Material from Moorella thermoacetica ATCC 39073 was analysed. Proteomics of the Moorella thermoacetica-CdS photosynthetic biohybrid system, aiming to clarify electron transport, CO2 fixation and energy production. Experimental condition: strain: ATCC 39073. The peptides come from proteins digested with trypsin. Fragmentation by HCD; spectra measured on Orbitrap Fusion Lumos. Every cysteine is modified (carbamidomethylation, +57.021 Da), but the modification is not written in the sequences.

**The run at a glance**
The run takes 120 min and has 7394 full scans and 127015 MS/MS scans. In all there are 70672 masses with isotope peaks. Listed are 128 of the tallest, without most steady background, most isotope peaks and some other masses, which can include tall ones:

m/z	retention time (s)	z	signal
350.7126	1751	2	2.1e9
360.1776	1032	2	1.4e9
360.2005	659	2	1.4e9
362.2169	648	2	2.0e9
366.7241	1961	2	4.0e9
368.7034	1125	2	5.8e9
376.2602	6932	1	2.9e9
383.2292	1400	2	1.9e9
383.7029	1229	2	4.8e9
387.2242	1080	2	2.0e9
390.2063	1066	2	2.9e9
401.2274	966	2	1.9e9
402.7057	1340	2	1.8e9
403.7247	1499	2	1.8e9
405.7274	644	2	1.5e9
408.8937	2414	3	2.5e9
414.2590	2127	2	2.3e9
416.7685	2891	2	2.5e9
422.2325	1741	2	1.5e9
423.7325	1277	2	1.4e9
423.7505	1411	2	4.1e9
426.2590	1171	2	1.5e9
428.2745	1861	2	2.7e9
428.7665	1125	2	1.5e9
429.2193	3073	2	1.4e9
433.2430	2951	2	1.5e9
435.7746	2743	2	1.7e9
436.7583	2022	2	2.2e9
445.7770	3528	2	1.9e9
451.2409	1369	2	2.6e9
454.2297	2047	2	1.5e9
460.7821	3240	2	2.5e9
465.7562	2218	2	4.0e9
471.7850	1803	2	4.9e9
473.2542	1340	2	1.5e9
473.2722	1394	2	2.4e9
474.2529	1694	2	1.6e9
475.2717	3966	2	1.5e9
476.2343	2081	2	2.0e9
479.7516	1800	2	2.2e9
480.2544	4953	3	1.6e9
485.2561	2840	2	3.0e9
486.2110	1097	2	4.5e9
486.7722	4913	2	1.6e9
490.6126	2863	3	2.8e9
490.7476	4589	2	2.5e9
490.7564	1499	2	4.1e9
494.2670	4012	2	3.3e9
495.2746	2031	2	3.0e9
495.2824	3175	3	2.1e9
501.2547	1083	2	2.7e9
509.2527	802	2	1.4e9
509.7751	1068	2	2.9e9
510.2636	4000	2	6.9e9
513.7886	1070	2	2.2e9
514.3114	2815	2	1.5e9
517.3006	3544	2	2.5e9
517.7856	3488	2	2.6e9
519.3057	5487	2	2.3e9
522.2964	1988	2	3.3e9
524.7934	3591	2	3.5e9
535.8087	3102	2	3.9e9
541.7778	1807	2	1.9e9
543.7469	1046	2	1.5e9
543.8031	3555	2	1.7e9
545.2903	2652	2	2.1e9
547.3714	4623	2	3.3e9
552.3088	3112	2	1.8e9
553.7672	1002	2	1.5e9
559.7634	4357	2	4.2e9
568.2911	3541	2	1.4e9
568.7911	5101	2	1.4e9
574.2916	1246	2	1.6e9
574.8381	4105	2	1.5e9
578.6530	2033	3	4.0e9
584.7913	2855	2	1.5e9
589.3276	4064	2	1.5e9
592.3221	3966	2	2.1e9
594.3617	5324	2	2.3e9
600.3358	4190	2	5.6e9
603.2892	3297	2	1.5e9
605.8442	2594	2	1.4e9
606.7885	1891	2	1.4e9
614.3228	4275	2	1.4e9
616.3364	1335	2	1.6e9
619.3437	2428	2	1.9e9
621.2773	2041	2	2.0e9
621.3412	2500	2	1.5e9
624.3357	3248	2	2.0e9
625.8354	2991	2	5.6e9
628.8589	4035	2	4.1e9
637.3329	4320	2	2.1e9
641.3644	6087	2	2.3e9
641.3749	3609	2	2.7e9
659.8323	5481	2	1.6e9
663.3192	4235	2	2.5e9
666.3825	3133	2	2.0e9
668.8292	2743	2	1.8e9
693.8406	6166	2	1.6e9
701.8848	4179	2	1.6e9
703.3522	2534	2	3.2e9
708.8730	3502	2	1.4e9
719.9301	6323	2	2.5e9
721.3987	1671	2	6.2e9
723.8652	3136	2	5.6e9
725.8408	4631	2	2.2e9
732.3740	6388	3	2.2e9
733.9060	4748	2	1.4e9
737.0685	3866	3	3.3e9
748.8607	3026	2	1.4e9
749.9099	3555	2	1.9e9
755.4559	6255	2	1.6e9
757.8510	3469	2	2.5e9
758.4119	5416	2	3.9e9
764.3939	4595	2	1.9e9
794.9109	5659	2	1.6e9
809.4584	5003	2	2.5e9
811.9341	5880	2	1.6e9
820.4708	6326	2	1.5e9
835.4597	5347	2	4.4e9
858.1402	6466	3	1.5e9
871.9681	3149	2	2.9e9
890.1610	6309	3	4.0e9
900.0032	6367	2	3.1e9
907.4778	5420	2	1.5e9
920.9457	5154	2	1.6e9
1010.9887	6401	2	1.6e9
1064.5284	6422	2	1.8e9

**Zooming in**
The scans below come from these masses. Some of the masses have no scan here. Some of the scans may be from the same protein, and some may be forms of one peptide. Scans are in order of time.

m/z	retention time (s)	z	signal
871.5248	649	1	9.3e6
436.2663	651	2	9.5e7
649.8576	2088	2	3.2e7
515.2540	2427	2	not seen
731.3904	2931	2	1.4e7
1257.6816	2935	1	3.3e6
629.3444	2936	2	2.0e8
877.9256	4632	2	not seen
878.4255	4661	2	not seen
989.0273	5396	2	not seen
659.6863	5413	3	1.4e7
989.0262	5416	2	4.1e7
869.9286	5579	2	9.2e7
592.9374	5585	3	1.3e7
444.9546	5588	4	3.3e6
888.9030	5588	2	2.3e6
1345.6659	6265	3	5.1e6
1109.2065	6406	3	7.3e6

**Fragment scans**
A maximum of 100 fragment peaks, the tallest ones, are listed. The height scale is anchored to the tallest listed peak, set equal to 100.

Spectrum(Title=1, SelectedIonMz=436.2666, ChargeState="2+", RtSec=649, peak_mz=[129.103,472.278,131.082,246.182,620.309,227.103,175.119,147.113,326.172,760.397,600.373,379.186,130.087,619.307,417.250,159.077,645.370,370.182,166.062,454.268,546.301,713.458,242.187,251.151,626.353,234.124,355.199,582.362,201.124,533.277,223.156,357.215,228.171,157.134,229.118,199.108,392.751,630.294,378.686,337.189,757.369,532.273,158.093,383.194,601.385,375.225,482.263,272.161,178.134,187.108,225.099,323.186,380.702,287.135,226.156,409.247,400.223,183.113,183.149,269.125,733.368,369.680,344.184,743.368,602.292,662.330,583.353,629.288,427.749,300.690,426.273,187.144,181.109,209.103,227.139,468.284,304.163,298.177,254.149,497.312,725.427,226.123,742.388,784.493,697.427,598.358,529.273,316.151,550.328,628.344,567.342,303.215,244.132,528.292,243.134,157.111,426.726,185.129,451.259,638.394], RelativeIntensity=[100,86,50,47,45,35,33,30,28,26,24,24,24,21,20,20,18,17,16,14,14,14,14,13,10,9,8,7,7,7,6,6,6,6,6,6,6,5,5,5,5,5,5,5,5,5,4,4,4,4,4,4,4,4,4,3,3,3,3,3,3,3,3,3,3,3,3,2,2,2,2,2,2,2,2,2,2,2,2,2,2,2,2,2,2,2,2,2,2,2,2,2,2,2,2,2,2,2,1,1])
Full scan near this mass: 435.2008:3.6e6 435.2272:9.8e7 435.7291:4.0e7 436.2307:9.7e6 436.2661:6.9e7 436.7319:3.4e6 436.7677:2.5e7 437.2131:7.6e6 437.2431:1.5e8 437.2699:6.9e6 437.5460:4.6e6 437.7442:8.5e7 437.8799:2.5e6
Candidate sequences:
- SALKPEVK (high)
Assigned peaks:
147.113	y1
246.182	y2
375.225	y3
472.278	y4
600.373	y5
300.690	y5++
713.458	y6
784.493	y7
392.751	y7++
159.077	b2
272.161	b3
497.312	b5
626.353	b6
725.427	b7
129.103	y1-H2O
130.087	y1-NH3
228.171	y2-H2O
357.215	y3-H2O
454.268	y4-H2O
582.362	y5-H2O
254.149	b3-H2O
131.082	a2
598.358	a6
697.427	a7
326.172	internal-PEV
337.189	internal-KPE-H2O
355.199	internal-KPE
468.284	internal-LKPE

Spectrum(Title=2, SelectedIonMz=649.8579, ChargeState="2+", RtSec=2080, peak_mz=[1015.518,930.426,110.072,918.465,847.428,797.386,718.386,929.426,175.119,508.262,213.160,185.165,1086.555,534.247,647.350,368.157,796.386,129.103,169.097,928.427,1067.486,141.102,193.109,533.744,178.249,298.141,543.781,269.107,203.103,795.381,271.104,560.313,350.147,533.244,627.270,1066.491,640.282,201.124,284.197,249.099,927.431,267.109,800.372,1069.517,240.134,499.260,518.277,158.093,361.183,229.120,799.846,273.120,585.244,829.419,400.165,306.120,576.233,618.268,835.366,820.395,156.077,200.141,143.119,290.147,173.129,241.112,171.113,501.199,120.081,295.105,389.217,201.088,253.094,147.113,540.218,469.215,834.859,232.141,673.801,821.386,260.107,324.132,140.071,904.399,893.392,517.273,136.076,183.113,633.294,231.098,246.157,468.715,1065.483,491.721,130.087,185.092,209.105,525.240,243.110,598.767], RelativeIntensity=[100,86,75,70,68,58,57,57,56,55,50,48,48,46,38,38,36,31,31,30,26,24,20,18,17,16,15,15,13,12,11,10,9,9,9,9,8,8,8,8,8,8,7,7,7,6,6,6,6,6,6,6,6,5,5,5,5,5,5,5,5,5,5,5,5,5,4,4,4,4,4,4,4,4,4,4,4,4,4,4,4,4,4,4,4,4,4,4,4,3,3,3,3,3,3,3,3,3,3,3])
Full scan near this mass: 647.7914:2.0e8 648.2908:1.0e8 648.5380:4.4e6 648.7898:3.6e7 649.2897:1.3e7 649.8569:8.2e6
Candidate sequences:
- LVAPAEASSNLAR (high)
Assigned peaks:
175.119	y1
246.157	y2
560.313	y5
647.350	y6
718.386	y7
847.428	y8
918.465	y9
1015.518	y10
508.262	y10++
1086.555	y11
543.781	y11++
213.160	b2
284.197	b3
158.093	y1-NH3
829.419	y8-H2O
499.260	y10-H2O++
185.165	a2
141.102	internal-AP-CO
143.119	internal-VA-CO
169.097	internal-AP
171.113	internal-VA
201.088	internal-AE
240.134	internal-APA
298.141	internal-PAE

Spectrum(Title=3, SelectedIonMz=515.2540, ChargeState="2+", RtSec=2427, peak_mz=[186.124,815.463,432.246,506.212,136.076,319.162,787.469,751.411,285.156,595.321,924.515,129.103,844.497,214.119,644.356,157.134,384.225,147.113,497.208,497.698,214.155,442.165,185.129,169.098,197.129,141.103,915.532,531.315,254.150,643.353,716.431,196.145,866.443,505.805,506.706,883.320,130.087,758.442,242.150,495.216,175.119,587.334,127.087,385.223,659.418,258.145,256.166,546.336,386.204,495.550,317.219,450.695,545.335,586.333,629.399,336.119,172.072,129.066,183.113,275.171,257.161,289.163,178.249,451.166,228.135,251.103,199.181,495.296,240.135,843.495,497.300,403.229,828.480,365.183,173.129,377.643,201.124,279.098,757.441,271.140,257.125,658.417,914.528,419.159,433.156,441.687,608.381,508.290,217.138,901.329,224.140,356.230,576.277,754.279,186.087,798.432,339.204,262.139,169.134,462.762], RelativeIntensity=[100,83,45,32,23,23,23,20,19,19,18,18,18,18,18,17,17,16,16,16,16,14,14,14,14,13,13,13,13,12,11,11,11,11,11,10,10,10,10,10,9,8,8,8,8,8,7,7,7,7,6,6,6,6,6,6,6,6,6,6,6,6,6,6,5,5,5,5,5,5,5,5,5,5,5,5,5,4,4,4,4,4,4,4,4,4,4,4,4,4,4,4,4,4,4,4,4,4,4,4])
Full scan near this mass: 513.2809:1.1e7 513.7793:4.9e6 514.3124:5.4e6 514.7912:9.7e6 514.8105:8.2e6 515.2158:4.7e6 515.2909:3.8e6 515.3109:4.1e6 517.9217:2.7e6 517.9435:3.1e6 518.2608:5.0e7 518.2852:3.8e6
Candidate sequences:
- YDGVSYGLR (fairly high)
Assigned peaks:
175.119	y1
508.290	y4
595.321	y5
751.411	y7
866.443	y8
279.098	b2
336.119	b3
289.163	y5-H2O++
251.103	a2
136.076	imm Y
Apparently also in the isolation window: LAGQIIDAVK [z=2] - y1 147.113, b2 185.129, b3 242.150, y3 317.219, y4 432.246, y6 658.417, y8 843.495, y9 914.528

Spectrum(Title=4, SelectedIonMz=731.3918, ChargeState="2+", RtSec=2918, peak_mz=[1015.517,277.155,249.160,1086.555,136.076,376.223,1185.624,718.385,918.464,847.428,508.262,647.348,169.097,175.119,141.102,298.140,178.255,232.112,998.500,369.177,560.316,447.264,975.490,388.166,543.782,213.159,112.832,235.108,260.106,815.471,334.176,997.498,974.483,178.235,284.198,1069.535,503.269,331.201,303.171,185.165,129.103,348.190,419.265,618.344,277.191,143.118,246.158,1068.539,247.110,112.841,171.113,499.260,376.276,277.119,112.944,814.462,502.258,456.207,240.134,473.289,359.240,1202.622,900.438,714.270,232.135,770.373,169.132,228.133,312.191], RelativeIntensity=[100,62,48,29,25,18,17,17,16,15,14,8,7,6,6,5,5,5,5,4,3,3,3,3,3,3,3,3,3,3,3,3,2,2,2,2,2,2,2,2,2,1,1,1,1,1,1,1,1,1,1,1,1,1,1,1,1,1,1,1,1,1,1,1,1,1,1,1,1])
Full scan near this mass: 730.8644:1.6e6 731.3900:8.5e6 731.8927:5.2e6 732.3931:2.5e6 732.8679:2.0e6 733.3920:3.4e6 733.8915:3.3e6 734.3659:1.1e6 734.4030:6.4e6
Against scan 2, the neutral mass is about 163.07 Da heavier. Shared peaks include scan 2's y6, y7, y8, y9, y10, y10++, y11 and y11++. Shifted by that mass: scan 2's b2 to 376.223 (b3 here), b3 to 447.264 (b4 here).
Candidate sequences:
- YLVAPAEASSNLAR (high)
Assigned peaks:
175.119	y1
246.158	y2
359.240	y3
473.289	y4
560.316	y5
647.348	y6
718.385	y7
847.428	y8
918.464	y9
1015.517	y10
508.262	y10++
1086.555	y11
543.782	y11++
1185.624	y12
277.155	b2
376.223	b3
447.264	b4
997.498	y10-H2O
998.500	y10-NH3
499.260	y10-H2O++
1068.539	y11-H2O
1069.535	y11-NH3
249.160	a2
419.265	a4
141.102	internal-AP-CO
143.118	internal-VA-CO
169.097	internal-AP
171.113	internal-VA
185.165	internal-LV-CO
213.159	internal-LV
228.133	internal-NL
240.134	internal-APA
284.198	internal-LVA
298.140	internal-PAE
369.177	internal-APAE
456.207	internal-PAEAS
136.076	imm Y

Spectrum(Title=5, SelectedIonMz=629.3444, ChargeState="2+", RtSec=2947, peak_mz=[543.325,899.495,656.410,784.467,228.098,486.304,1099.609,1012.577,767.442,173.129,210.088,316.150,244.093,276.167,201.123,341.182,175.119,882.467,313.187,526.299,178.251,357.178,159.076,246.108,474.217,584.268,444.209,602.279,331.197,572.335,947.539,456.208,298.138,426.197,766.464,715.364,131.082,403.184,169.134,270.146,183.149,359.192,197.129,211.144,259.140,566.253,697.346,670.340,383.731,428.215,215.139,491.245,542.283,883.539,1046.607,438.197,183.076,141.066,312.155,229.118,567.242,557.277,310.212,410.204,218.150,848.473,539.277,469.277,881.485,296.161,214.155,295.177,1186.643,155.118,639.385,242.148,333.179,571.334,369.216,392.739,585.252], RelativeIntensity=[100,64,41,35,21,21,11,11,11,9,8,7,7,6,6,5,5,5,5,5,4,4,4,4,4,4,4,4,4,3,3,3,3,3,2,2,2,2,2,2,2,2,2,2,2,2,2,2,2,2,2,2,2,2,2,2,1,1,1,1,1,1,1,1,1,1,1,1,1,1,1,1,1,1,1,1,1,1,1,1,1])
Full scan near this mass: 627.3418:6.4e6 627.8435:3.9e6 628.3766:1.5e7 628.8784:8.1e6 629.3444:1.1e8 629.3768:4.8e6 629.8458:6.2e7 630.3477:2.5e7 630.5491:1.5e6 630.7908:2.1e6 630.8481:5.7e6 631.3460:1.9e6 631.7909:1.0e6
Candidate sequences:
- ASSLDQIGPITR (high)
Assigned peaks:
175.119	y1
276.167	y2
486.304	y4
543.325	y5
656.410	y6
784.467	y7
392.739	y7++
899.495	y8
1012.577	y9
1099.609	y10
1186.643	y11
159.076	b2
246.108	b3
359.192	b4
474.217	b5
602.279	b6
715.364	b7
259.140	y2-NH3
469.277	y4-NH3
526.299	y5-NH3
639.385	y6-NH3
766.464	y7-H2O
767.442	y7-NH3
383.731	y7-H2O++
881.485	y8-H2O
882.467	y8-NH3
141.066	b2-H2O
228.098	b3-H2O
341.182	b4-H2O
456.208	b5-H2O
584.268	b6-H2O
585.252	b6-NH3
697.346	b7-H2O
131.082	a2
331.197	a4
173.129	internal-SL-CO
183.149	internal-PI-CO
197.129	internal-IT-H2O
201.123	internal-SL
211.144	internal-PI
214.155	internal-QI-CO
215.139	internal-IT
229.118	internal-LD
242.148	internal-QI
244.093	internal-DQ
298.138	internal-SLD-H2O
316.150	internal-SLD
357.178	internal-LDQ
369.216	internal-GPIT
403.184	internal-SSLD
444.209	internal-SLDQ

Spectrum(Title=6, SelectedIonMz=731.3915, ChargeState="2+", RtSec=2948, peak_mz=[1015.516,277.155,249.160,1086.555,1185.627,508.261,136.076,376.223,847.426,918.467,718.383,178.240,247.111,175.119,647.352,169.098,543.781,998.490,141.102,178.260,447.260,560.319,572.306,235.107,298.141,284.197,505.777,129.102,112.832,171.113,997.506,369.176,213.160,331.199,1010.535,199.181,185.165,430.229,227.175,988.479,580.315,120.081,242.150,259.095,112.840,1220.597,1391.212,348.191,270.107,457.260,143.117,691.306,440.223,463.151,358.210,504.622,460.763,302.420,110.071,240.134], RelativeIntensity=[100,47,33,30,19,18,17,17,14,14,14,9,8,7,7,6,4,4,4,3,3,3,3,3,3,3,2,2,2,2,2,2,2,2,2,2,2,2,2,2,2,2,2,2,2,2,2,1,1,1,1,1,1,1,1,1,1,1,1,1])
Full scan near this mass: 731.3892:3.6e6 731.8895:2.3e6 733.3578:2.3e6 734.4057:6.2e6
The same precursor as scan 4 and at about the same time. The peaks in common include scan 4's y7, y8, y9, y10, y10++, y11, y11++ and y12.
Candidate sequences:
- YLVAPAEASSNLAR (high)
Assigned peaks:
175.119	y1
560.319	y5
647.352	y6
718.383	y7
847.426	y8
918.467	y9
1015.516	y10
508.261	y10++
1086.555	y11
543.781	y11++
1185.627	y12
277.155	b2
376.223	b3
447.260	b4
997.506	y10-H2O
998.490	y10-NH3
358.210	b3-H2O
249.160	a2
141.102	internal-AP-CO
143.117	internal-VA-CO
169.098	internal-AP
171.113	internal-VA
185.165	internal-LV-CO
213.160	internal-LV
240.134	internal-APA
284.197	internal-LVA
298.141	internal-PAE
369.176	internal-APAE
136.076	imm Y

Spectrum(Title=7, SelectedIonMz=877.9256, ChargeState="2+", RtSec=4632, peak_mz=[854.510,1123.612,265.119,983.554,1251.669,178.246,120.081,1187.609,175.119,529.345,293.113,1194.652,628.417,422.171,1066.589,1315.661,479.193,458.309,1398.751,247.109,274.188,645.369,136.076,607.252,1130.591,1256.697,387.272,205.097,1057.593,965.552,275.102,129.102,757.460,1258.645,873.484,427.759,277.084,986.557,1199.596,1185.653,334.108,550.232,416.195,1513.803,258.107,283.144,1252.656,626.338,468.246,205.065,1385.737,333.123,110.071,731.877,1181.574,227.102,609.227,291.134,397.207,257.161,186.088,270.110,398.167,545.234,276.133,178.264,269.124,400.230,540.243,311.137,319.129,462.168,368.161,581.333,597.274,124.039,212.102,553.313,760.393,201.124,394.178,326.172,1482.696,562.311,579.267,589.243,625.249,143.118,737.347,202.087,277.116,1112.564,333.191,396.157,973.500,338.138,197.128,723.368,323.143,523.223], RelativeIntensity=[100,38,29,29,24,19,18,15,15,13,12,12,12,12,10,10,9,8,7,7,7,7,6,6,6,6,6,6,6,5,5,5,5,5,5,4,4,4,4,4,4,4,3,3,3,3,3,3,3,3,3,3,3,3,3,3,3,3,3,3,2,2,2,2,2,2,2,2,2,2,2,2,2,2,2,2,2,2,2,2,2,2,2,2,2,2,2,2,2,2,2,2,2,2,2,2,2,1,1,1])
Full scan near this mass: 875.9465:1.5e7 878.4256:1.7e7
Candidate sequences:
- EYFGAGM[Oxidation]EPEVAAIVR (high)
Assigned peaks:
175.119	y1
274.188	y2
387.272	y3
458.309	y4
529.345	y5
628.417	y6
757.460	y7
854.510	y8
427.759	y8++
983.554	y9
1130.591	y10
1187.609	y11
1258.645	y12
1315.661	y13
731.877	y14++
293.113	b2
257.161	y2-NH3
965.552	y9-H2O
1066.589	y10-CH4SO
1123.612	y11-CH4SO
1194.652	y12-CH4SO
1251.669	y13-CH4SO
275.102	b2-H2O
422.171	b3-H2O
479.193	b4-H2O
550.232	b5-H2O
607.252	b6-H2O
265.119	a2
186.088	internal-GAG
205.065	internal-GM[Oxidation]
205.097	internal-FG
227.102	internal-EP
276.133	internal-FGA
277.084	internal-M[Oxidation]E
283.144	internal-YF-CO
311.137	internal-YF
326.172	internal-PEV
333.123	internal-GAGM[Oxidation]
334.108	internal-GM[Oxidation]E
368.161	internal-YFG
397.207	internal-PEVA
468.246	internal-PEVAA
581.333	internal-PEVAAI
120.081	imm F
136.076	imm Y

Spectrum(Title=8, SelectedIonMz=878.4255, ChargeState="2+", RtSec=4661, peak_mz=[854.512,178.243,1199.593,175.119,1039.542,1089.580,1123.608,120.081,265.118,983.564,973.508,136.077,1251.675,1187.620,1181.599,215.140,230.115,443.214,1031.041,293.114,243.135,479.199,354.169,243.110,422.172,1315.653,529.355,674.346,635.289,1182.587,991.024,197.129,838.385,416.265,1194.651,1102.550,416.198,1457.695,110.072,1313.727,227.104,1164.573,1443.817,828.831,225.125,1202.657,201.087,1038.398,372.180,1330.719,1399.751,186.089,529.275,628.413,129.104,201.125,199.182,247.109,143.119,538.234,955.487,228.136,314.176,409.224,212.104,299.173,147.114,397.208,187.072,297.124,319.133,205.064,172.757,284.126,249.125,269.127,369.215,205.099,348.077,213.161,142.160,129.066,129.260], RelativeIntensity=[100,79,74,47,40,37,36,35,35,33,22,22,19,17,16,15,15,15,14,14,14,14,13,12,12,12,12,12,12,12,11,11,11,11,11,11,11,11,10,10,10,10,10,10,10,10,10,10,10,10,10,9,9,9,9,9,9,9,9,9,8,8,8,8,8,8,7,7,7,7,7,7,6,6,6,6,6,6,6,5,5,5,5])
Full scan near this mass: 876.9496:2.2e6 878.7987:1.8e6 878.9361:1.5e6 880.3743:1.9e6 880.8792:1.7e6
Candidate sequences:
- EYFGAGM[Oxidation]EPEVAAIVR selected as M+1 (high)
Assigned peaks:
175.119	y1
529.355	y5
628.413	y6
854.512	y8
983.564	y9
1187.620	y11
1315.653	y13
293.114	b2
1123.608	y11-CH4SO
1194.651	y12-CH4SO
1251.675	y13-CH4SO
422.172	b3-H2O
479.199	b4-H2O
265.118	a2
186.089	internal-GAG
397.208	internal-PEVA
120.081	imm F
136.077	imm Y

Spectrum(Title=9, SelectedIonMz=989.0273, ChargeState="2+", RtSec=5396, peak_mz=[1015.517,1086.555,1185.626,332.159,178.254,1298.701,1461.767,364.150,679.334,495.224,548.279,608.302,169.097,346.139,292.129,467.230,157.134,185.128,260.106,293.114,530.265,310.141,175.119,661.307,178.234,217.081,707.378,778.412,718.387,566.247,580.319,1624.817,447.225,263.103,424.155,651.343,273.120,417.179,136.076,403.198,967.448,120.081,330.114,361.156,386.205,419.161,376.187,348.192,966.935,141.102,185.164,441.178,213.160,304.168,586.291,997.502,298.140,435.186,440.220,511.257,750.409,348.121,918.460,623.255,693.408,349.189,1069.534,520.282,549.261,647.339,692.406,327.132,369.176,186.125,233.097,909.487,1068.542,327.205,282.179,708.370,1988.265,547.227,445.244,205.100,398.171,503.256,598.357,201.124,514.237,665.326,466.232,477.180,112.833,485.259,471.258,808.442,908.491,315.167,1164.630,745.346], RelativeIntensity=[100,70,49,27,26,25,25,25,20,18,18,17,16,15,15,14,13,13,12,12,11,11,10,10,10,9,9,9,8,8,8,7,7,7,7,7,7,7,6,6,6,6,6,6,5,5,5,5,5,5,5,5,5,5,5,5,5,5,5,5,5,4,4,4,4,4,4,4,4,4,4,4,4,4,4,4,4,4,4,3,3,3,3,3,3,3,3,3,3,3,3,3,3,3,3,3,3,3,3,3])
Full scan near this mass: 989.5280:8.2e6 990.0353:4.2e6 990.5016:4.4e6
Relative to scan 4, the neutral mass is about 515.27 Da heavier. Shared peaks include scan 4's y1, y6, y7, y9, y10, y11 and y12.
Candidate sequences:
- ALPAYYLVAPAEASSNLAR (high)
Assigned peaks:
175.119	y1
647.339	y6
718.387	y7
918.460	y9
1015.517	y10
1086.555	y11
1185.626	y12
1298.701	y13
1461.767	y14
1624.817	y15
185.128	b2
282.179	b3
679.334	b6
997.502	y10-H2O
1068.542	y11-H2O
1069.534	y11-NH3
157.134	a2
298.140	internal-PAE
315.167	internal-SNL
332.159	internal-PAY
369.176	internal-APAE
386.205	internal-SNLA
398.171	internal-AYY
440.220	internal-YYL
445.244	internal-LPAY
495.224	internal-PAYY
511.257	internal-AYYL
608.302	internal-PAYYL
707.378	internal-PAYYLV
136.076	imm Y

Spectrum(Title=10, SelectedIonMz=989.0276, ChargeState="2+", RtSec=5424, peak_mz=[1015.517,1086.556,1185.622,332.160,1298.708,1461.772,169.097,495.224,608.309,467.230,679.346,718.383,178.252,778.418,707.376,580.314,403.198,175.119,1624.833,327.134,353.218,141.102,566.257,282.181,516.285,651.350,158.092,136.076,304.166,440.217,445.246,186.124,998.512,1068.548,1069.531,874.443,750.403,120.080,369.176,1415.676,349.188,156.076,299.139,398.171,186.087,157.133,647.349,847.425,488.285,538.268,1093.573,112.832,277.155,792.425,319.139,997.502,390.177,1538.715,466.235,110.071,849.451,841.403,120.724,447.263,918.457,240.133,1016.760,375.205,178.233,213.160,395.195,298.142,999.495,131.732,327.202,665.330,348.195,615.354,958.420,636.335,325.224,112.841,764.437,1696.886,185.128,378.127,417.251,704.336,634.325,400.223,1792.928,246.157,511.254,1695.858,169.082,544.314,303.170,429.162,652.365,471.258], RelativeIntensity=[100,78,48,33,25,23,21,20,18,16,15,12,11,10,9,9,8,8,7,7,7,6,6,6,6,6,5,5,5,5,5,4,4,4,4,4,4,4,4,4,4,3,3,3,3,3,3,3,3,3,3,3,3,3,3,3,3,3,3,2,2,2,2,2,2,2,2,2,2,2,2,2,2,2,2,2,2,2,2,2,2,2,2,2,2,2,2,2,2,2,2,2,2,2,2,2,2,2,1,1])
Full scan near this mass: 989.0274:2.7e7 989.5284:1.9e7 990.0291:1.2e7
Same precursor as scan 9 and at about the same time. Shared peaks include that scan's y7, y9, y10, y11, y12, y13, y14 and y15.
Candidate sequences:
- ALPAYYLVAPAEASSNLAR (high)
Assigned peaks:
175.119	y1
246.157	y2
647.349	y6
718.383	y7
847.425	y8
918.457	y9
1015.517	y10
1086.556	y11
1185.622	y12
1298.708	y13
1461.772	y14
1624.833	y15
1695.858	y16
1792.928	y17
185.128	b2
282.181	b3
353.218	b4
516.285	b5
679.346	b6
792.425	b7
158.092	y1-NH3
997.502	y10-H2O
1068.548	y11-H2O
1069.531	y11-NH3
157.133	a2
325.224	a4
488.285	a5
651.350	a6
764.437	a7
141.102	internal-PA-CO
169.097	internal-PA
213.160	internal-LV
240.133	internal-APA
277.155	internal-YL
298.142	internal-PAE
299.139	internal-YY-CO
327.134	internal-YY
332.160	internal-PAY
369.176	internal-APAE
398.171	internal-AYY
440.217	internal-YYL
445.246	internal-LPAY
447.263	internal-YLVA
495.224	internal-PAYY
511.254	internal-AYYL
608.309	internal-PAYYL
707.376	internal-PAYYLV
136.076	imm Y

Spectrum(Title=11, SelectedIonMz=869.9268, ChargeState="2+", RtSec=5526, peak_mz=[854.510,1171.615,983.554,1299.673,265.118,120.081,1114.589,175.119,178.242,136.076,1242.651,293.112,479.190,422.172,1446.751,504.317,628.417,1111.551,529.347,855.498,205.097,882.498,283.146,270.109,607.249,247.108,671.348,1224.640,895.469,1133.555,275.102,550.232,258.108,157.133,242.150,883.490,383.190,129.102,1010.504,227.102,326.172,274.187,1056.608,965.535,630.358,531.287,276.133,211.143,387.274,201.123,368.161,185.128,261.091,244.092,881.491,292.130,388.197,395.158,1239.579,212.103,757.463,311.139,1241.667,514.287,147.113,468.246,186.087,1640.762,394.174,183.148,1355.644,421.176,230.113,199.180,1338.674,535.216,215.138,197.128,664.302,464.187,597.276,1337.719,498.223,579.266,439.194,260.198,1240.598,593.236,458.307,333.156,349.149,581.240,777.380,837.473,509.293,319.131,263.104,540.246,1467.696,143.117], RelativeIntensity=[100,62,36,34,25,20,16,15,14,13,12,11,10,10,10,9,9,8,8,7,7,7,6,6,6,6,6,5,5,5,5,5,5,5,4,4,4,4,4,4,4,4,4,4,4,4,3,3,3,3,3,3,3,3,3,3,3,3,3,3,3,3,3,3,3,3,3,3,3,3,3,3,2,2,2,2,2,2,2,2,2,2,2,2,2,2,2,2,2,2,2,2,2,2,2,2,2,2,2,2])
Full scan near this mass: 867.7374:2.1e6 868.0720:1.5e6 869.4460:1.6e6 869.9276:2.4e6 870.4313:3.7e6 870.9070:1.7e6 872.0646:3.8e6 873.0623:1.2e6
Compared with scan 7, this peptide measures about 16.00 Da lighter. Recurring here: that scan's y2, y3, y4, y5, y6, y7, y8 and y9. Shifted by that mass: that scan's y10 to 1114.589, y11 to 1171.615, y12 to 1242.651, y13 to 1299.673.
Candidate sequences:
- EYFGAGMEPEVAAIVR (high)
Assigned peaks:
175.119	y1
274.187	y2
387.274	y3
458.307	y4
529.347	y5
628.417	y6
757.463	y7
854.510	y8
983.554	y9
1114.589	y10
1171.615	y11
1242.651	y12
1299.673	y13
1446.751	y14
293.112	b2
837.473	y8-NH3
965.535	y9-H2O
1224.640	y12-H2O
275.102	b2-H2O
422.172	b3-H2O
479.190	b4-H2O
550.232	b5-H2O
607.249	b6-H2O
265.118	a2
157.133	internal-AI-CO
185.128	internal-AI
186.087	internal-GAG
205.097	internal-FG
227.102	internal-EP
242.150	internal-VAA
261.091	internal-ME
276.133	internal-FGA
283.146	internal-YF-CO
311.139	internal-YF
326.172	internal-PEV
333.156	internal-FGAG
368.161	internal-YFG
468.246	internal-PEVAA
120.081	imm F
136.076	imm Y

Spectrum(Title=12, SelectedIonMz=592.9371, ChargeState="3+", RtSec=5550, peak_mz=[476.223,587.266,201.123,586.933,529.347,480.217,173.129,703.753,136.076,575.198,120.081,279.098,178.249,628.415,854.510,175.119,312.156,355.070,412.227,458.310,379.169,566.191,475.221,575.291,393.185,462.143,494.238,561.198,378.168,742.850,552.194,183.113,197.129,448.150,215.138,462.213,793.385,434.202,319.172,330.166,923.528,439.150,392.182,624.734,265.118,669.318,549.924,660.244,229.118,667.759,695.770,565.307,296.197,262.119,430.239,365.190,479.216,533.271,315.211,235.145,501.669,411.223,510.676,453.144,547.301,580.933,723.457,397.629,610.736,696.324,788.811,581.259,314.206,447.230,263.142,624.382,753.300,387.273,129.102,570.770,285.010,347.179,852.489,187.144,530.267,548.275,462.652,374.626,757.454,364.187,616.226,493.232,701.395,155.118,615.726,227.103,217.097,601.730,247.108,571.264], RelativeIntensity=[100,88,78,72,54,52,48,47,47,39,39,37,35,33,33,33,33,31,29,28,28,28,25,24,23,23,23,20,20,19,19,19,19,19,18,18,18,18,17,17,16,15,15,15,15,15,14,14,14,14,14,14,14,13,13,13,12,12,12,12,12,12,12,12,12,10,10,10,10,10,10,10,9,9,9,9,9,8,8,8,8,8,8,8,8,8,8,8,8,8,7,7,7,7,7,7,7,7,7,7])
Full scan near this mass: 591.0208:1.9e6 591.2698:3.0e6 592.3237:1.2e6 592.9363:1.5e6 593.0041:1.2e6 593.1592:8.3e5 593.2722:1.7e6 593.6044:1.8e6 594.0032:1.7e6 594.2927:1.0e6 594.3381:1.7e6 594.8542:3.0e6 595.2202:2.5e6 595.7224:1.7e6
Compared with scan 11, this peptide measures about 37.95 Da heavier. Shared peaks include that scan's y1, y3, y4, y5, y6, y7 and y8.
Candidate sequences:
- EYFGAGMEPEVAAIVR with a calcium ion in place of two protons (+37.947 Da) (unlocalised) (medium)
Assigned peaks:
175.119	y1
387.273	y3
458.310	y4
529.347	y5
628.415	y6
757.454	y7
854.510	y8
669.318	y13++
742.850	y14++
549.924	y15+++
265.118	a2
586.933	precursor-H2O+++
587.266	precursor-NH3+++
120.081	imm F
136.076	imm Y

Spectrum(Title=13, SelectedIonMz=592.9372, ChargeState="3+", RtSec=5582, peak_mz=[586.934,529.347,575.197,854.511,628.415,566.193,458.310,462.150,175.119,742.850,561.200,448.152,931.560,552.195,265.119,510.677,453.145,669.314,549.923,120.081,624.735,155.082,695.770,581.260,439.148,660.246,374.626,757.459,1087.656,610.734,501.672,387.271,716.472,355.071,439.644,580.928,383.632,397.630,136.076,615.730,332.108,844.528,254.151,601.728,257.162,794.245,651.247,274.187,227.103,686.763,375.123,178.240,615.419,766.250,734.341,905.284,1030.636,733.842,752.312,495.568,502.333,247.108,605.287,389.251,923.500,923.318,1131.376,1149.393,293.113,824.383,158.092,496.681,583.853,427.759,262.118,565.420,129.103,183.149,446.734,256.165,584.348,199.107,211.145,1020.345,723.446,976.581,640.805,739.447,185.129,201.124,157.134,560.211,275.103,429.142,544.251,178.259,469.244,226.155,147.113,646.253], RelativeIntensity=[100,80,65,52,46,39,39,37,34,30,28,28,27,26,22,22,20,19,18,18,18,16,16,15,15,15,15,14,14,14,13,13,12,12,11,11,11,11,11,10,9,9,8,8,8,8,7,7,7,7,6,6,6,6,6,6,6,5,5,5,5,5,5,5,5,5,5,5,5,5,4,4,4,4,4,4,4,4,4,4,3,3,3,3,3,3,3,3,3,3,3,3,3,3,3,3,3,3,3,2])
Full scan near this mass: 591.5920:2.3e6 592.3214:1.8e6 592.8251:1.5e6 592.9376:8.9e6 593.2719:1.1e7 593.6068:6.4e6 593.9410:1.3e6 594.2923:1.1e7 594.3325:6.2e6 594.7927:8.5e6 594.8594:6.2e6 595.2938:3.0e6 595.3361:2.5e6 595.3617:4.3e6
Against scan 11, the neutral mass is about 37.95 Da heavier. The peaks in common include scan 11's y1, y2, y3, y4, y5, y6, y7 and y8.
Candidate sequences:
- EYFGAGMEPEVAAIVR with a calcium ion in place of two protons (+37.947 Da); the site is not settled (fairly high)
Assigned peaks:
175.119	y1
274.187	y2
387.271	y3
458.310	y4
529.347	y5
628.415	y6
757.459	y7
854.511	y8
427.759	y8++
605.287	y11++
640.805	y12++
669.314	y13++
742.850	y14++
495.568	y14+++
824.383	y15++
549.923	y15+++
293.113	b2
1020.345	b9
1149.393	b10
158.092	y1-NH3
257.162	y2-NH3
739.447	y7-H2O
733.842	y14-H2O++
734.341	y14-NH3++
275.103	b2-H2O
905.284	b8-H2O
1131.376	b10-H2O
265.119	a2
586.934	precursor-H2O+++
157.134	internal-AI-CO
185.129	internal-AI
199.107	internal-PE-CO
227.103	internal-PE
256.165	internal-AAI
120.081	imm F
136.076	imm Y

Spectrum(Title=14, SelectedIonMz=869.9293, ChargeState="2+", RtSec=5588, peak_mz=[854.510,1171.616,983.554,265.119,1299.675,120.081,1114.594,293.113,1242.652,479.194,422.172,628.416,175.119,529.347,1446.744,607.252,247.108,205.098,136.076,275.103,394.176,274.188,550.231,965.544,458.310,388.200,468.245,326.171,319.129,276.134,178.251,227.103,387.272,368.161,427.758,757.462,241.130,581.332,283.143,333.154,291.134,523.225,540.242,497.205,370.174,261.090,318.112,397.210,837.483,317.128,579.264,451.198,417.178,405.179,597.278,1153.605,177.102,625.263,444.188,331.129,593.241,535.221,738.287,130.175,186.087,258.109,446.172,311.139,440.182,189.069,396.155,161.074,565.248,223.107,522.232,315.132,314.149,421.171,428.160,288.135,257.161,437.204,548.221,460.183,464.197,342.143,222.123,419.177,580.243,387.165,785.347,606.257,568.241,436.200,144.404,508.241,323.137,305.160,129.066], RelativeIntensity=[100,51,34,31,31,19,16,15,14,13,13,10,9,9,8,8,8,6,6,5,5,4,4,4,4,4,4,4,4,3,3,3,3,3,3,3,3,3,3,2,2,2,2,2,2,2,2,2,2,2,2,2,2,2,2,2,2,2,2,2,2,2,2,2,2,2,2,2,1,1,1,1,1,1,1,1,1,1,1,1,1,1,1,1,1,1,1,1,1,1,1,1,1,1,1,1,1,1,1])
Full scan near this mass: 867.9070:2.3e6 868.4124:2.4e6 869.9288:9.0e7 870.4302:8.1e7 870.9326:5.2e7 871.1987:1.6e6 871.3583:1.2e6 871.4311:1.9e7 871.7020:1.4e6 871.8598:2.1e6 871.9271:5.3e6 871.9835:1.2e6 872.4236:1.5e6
The same precursor as scan 11. Shared peaks include scan 11's y7, y8, y9, y10, y11, y12, y13 and y14.
Candidate sequences:
- EYFGAGMEPEVAAIVR (high)
Assigned peaks:
175.119	y1
274.188	y2
387.272	y3
458.310	y4
529.347	y5
628.416	y6
757.462	y7
854.510	y8
427.758	y8++
983.554	y9
1114.594	y10
1171.616	y11
1242.652	y12
1299.675	y13
1446.744	y14
293.113	b2
440.182	b3
497.205	b4
568.241	b5
625.263	b6
257.161	y2-NH3
837.483	y8-NH3
965.544	y9-H2O
1153.605	y11-H2O
275.103	b2-H2O
422.172	b3-H2O
479.194	b4-H2O
550.231	b5-H2O
607.252	b6-H2O
738.287	b7-H2O
265.119	a2
540.242	a5
129.066	internal-GA
161.074	internal-GM-CO
177.102	internal-FG-CO
186.087	internal-GAG
189.069	internal-GM
205.098	internal-FG
227.103	internal-EP
261.090	internal-ME
276.134	internal-FGA
283.143	internal-YF-CO
311.139	internal-YF
317.128	internal-GAGM
318.112	internal-GME
326.171	internal-PEV
333.154	internal-FGAG
368.161	internal-YFG
397.210	internal-PEVA
468.245	internal-PEVAA
581.332	internal-PEVAAI
120.081	imm F
136.076	imm Y

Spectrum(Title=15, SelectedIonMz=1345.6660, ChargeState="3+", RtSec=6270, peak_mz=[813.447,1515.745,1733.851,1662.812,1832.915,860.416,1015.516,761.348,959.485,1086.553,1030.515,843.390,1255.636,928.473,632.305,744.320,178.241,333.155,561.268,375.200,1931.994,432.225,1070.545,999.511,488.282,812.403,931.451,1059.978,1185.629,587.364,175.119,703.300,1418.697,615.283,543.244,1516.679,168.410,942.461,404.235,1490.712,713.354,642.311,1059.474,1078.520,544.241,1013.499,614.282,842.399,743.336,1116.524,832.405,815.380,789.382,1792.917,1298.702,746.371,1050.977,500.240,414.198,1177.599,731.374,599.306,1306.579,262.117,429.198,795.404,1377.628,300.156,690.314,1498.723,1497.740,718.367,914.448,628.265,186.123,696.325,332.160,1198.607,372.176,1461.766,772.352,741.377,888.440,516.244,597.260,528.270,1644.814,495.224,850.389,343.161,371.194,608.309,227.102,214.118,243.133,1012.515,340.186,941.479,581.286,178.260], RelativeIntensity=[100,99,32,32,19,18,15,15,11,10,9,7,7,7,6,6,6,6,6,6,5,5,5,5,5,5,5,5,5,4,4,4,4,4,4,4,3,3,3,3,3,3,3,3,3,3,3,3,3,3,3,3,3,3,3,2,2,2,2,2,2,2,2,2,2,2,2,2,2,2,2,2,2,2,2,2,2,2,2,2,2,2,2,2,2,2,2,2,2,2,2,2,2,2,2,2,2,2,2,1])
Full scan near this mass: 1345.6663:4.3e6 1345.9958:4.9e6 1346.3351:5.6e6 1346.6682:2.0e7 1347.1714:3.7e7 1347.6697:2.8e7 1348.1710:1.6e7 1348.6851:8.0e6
Relative to scan 10, the neutral mass is about 2057.94 Da heavier. Recurring here: that scan's y1, y10, y11, y12, y13, y14 and y17.
Candidate sequences:
- LEELGAVCEETSLPHTEYALPAYYLVAPAEASSNLAR (fairly high)
Assigned peaks:
175.119	y1
1015.516	y10
1086.553	y11
1185.629	y12
1298.702	y13
1461.766	y14
1792.917	y17
1070.545	y20++
243.133	b2
372.176	b3

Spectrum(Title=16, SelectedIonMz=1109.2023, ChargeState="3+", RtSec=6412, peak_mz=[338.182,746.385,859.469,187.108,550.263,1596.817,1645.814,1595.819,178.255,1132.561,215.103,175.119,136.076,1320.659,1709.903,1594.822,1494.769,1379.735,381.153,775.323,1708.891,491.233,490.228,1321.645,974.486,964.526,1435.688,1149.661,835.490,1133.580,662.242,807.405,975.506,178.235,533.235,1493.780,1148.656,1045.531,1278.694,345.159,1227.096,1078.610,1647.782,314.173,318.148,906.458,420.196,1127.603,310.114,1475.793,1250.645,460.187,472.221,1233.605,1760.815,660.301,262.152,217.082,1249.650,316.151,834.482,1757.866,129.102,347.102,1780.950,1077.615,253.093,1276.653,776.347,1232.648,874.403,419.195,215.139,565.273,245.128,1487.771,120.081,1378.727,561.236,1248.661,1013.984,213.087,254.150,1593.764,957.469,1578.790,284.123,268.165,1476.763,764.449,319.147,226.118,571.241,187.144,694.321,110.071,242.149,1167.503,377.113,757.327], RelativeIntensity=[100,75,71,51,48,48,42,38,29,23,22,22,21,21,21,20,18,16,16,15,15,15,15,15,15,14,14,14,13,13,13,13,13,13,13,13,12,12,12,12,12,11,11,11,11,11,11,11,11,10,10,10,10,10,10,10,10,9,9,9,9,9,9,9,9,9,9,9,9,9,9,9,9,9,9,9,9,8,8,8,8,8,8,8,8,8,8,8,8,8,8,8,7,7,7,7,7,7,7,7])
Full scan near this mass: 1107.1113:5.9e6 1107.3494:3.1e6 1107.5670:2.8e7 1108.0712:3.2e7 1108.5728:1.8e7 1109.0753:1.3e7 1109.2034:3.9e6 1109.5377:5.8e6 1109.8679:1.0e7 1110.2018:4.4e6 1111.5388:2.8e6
Candidate sequences:
- DVTDCALVLEAIAGHDPLDSTSADLPVPDYR (high)
Assigned peaks:
175.119	y1
338.182	y2
550.263	y4
746.385	y6
859.469	y7
974.486	y8
1045.531	y9
1132.561	y10
1233.605	y11
1320.659	y12
1435.688	y13
1645.814	y15
1760.815	y16
215.103	b2
316.151	b3
662.242	b6
775.323	b7
874.403	b8
533.235	y4-NH3
957.469	y8-NH3
757.327	b7-H2O
187.108	a2
213.087	internal-DP
217.082	internal-TD
242.149	internal-IAG
253.093	internal-HD
310.114	internal-GHD
314.173	internal-LEA
345.159	internal-CAL
347.102	internal-DCA
377.113	internal-TDC
381.153	internal-AGHD
460.187	internal-DCAL
110.071	imm H
136.076	imm Y

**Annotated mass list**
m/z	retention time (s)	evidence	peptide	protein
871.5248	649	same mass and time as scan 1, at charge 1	SALKPEVK	gatA
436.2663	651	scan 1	SALKPEVK	gatA
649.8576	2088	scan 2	LVAPAEASSNLAR	gatA
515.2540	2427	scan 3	YDGVSYGLR	gatA
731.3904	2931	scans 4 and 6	YLVAPAEASSNLAR	gatA
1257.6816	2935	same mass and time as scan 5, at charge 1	ASSLDQIGPITR	gatA
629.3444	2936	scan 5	ASSLDQIGPITR	gatA
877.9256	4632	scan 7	EYFGAGM[Oxidation]EPEVAAIVR	gatA
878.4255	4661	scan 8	EYFGAGM[Oxidation]EPEVAAIVR selected as M+1	gatA
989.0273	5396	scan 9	ALPAYYLVAPAEASSNLAR	gatA
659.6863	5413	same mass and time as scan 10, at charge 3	ALPAYYLVAPAEASSNLAR	gatA
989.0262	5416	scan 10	ALPAYYLVAPAEASSNLAR	gatA
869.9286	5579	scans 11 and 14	EYFGAGMEPEVAAIVR	gatA
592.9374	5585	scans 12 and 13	EYFGAGMEPEVAAIVR, carrying a calcium ion in place of two protons (+37.947 Da) at an undetermined site	gatA
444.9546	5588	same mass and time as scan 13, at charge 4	EYFGAGMEPEVAAIVR plus a calcium ion in place of two protons (+37.947 Da), site not determined	gatA
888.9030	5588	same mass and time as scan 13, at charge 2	EYFGAGMEPEVAAIVR + a calcium ion in place of two protons (+37.947 Da) (site open)	gatA
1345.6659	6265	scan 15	LEELGAVCEETSLPHTEYALPAYYLVAPAEASSNLAR	gatA
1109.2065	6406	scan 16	DVTDCALVLEAIAGHDPLDSTSADLPVPDYR	gatA

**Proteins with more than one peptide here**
- Scans 1, 2, 3, 4, 5, 6, 7, 8, 9, 10, 11, 13, 14, 15 and 16: 9 peptides of Glutamyl-tRNA(Gln) amidotransferase subunit A (gatA, Q2RGY4). These scans cover residues 207-257, 266-281 and 287-332 of its 487 residues. Scan 12 may belong here too.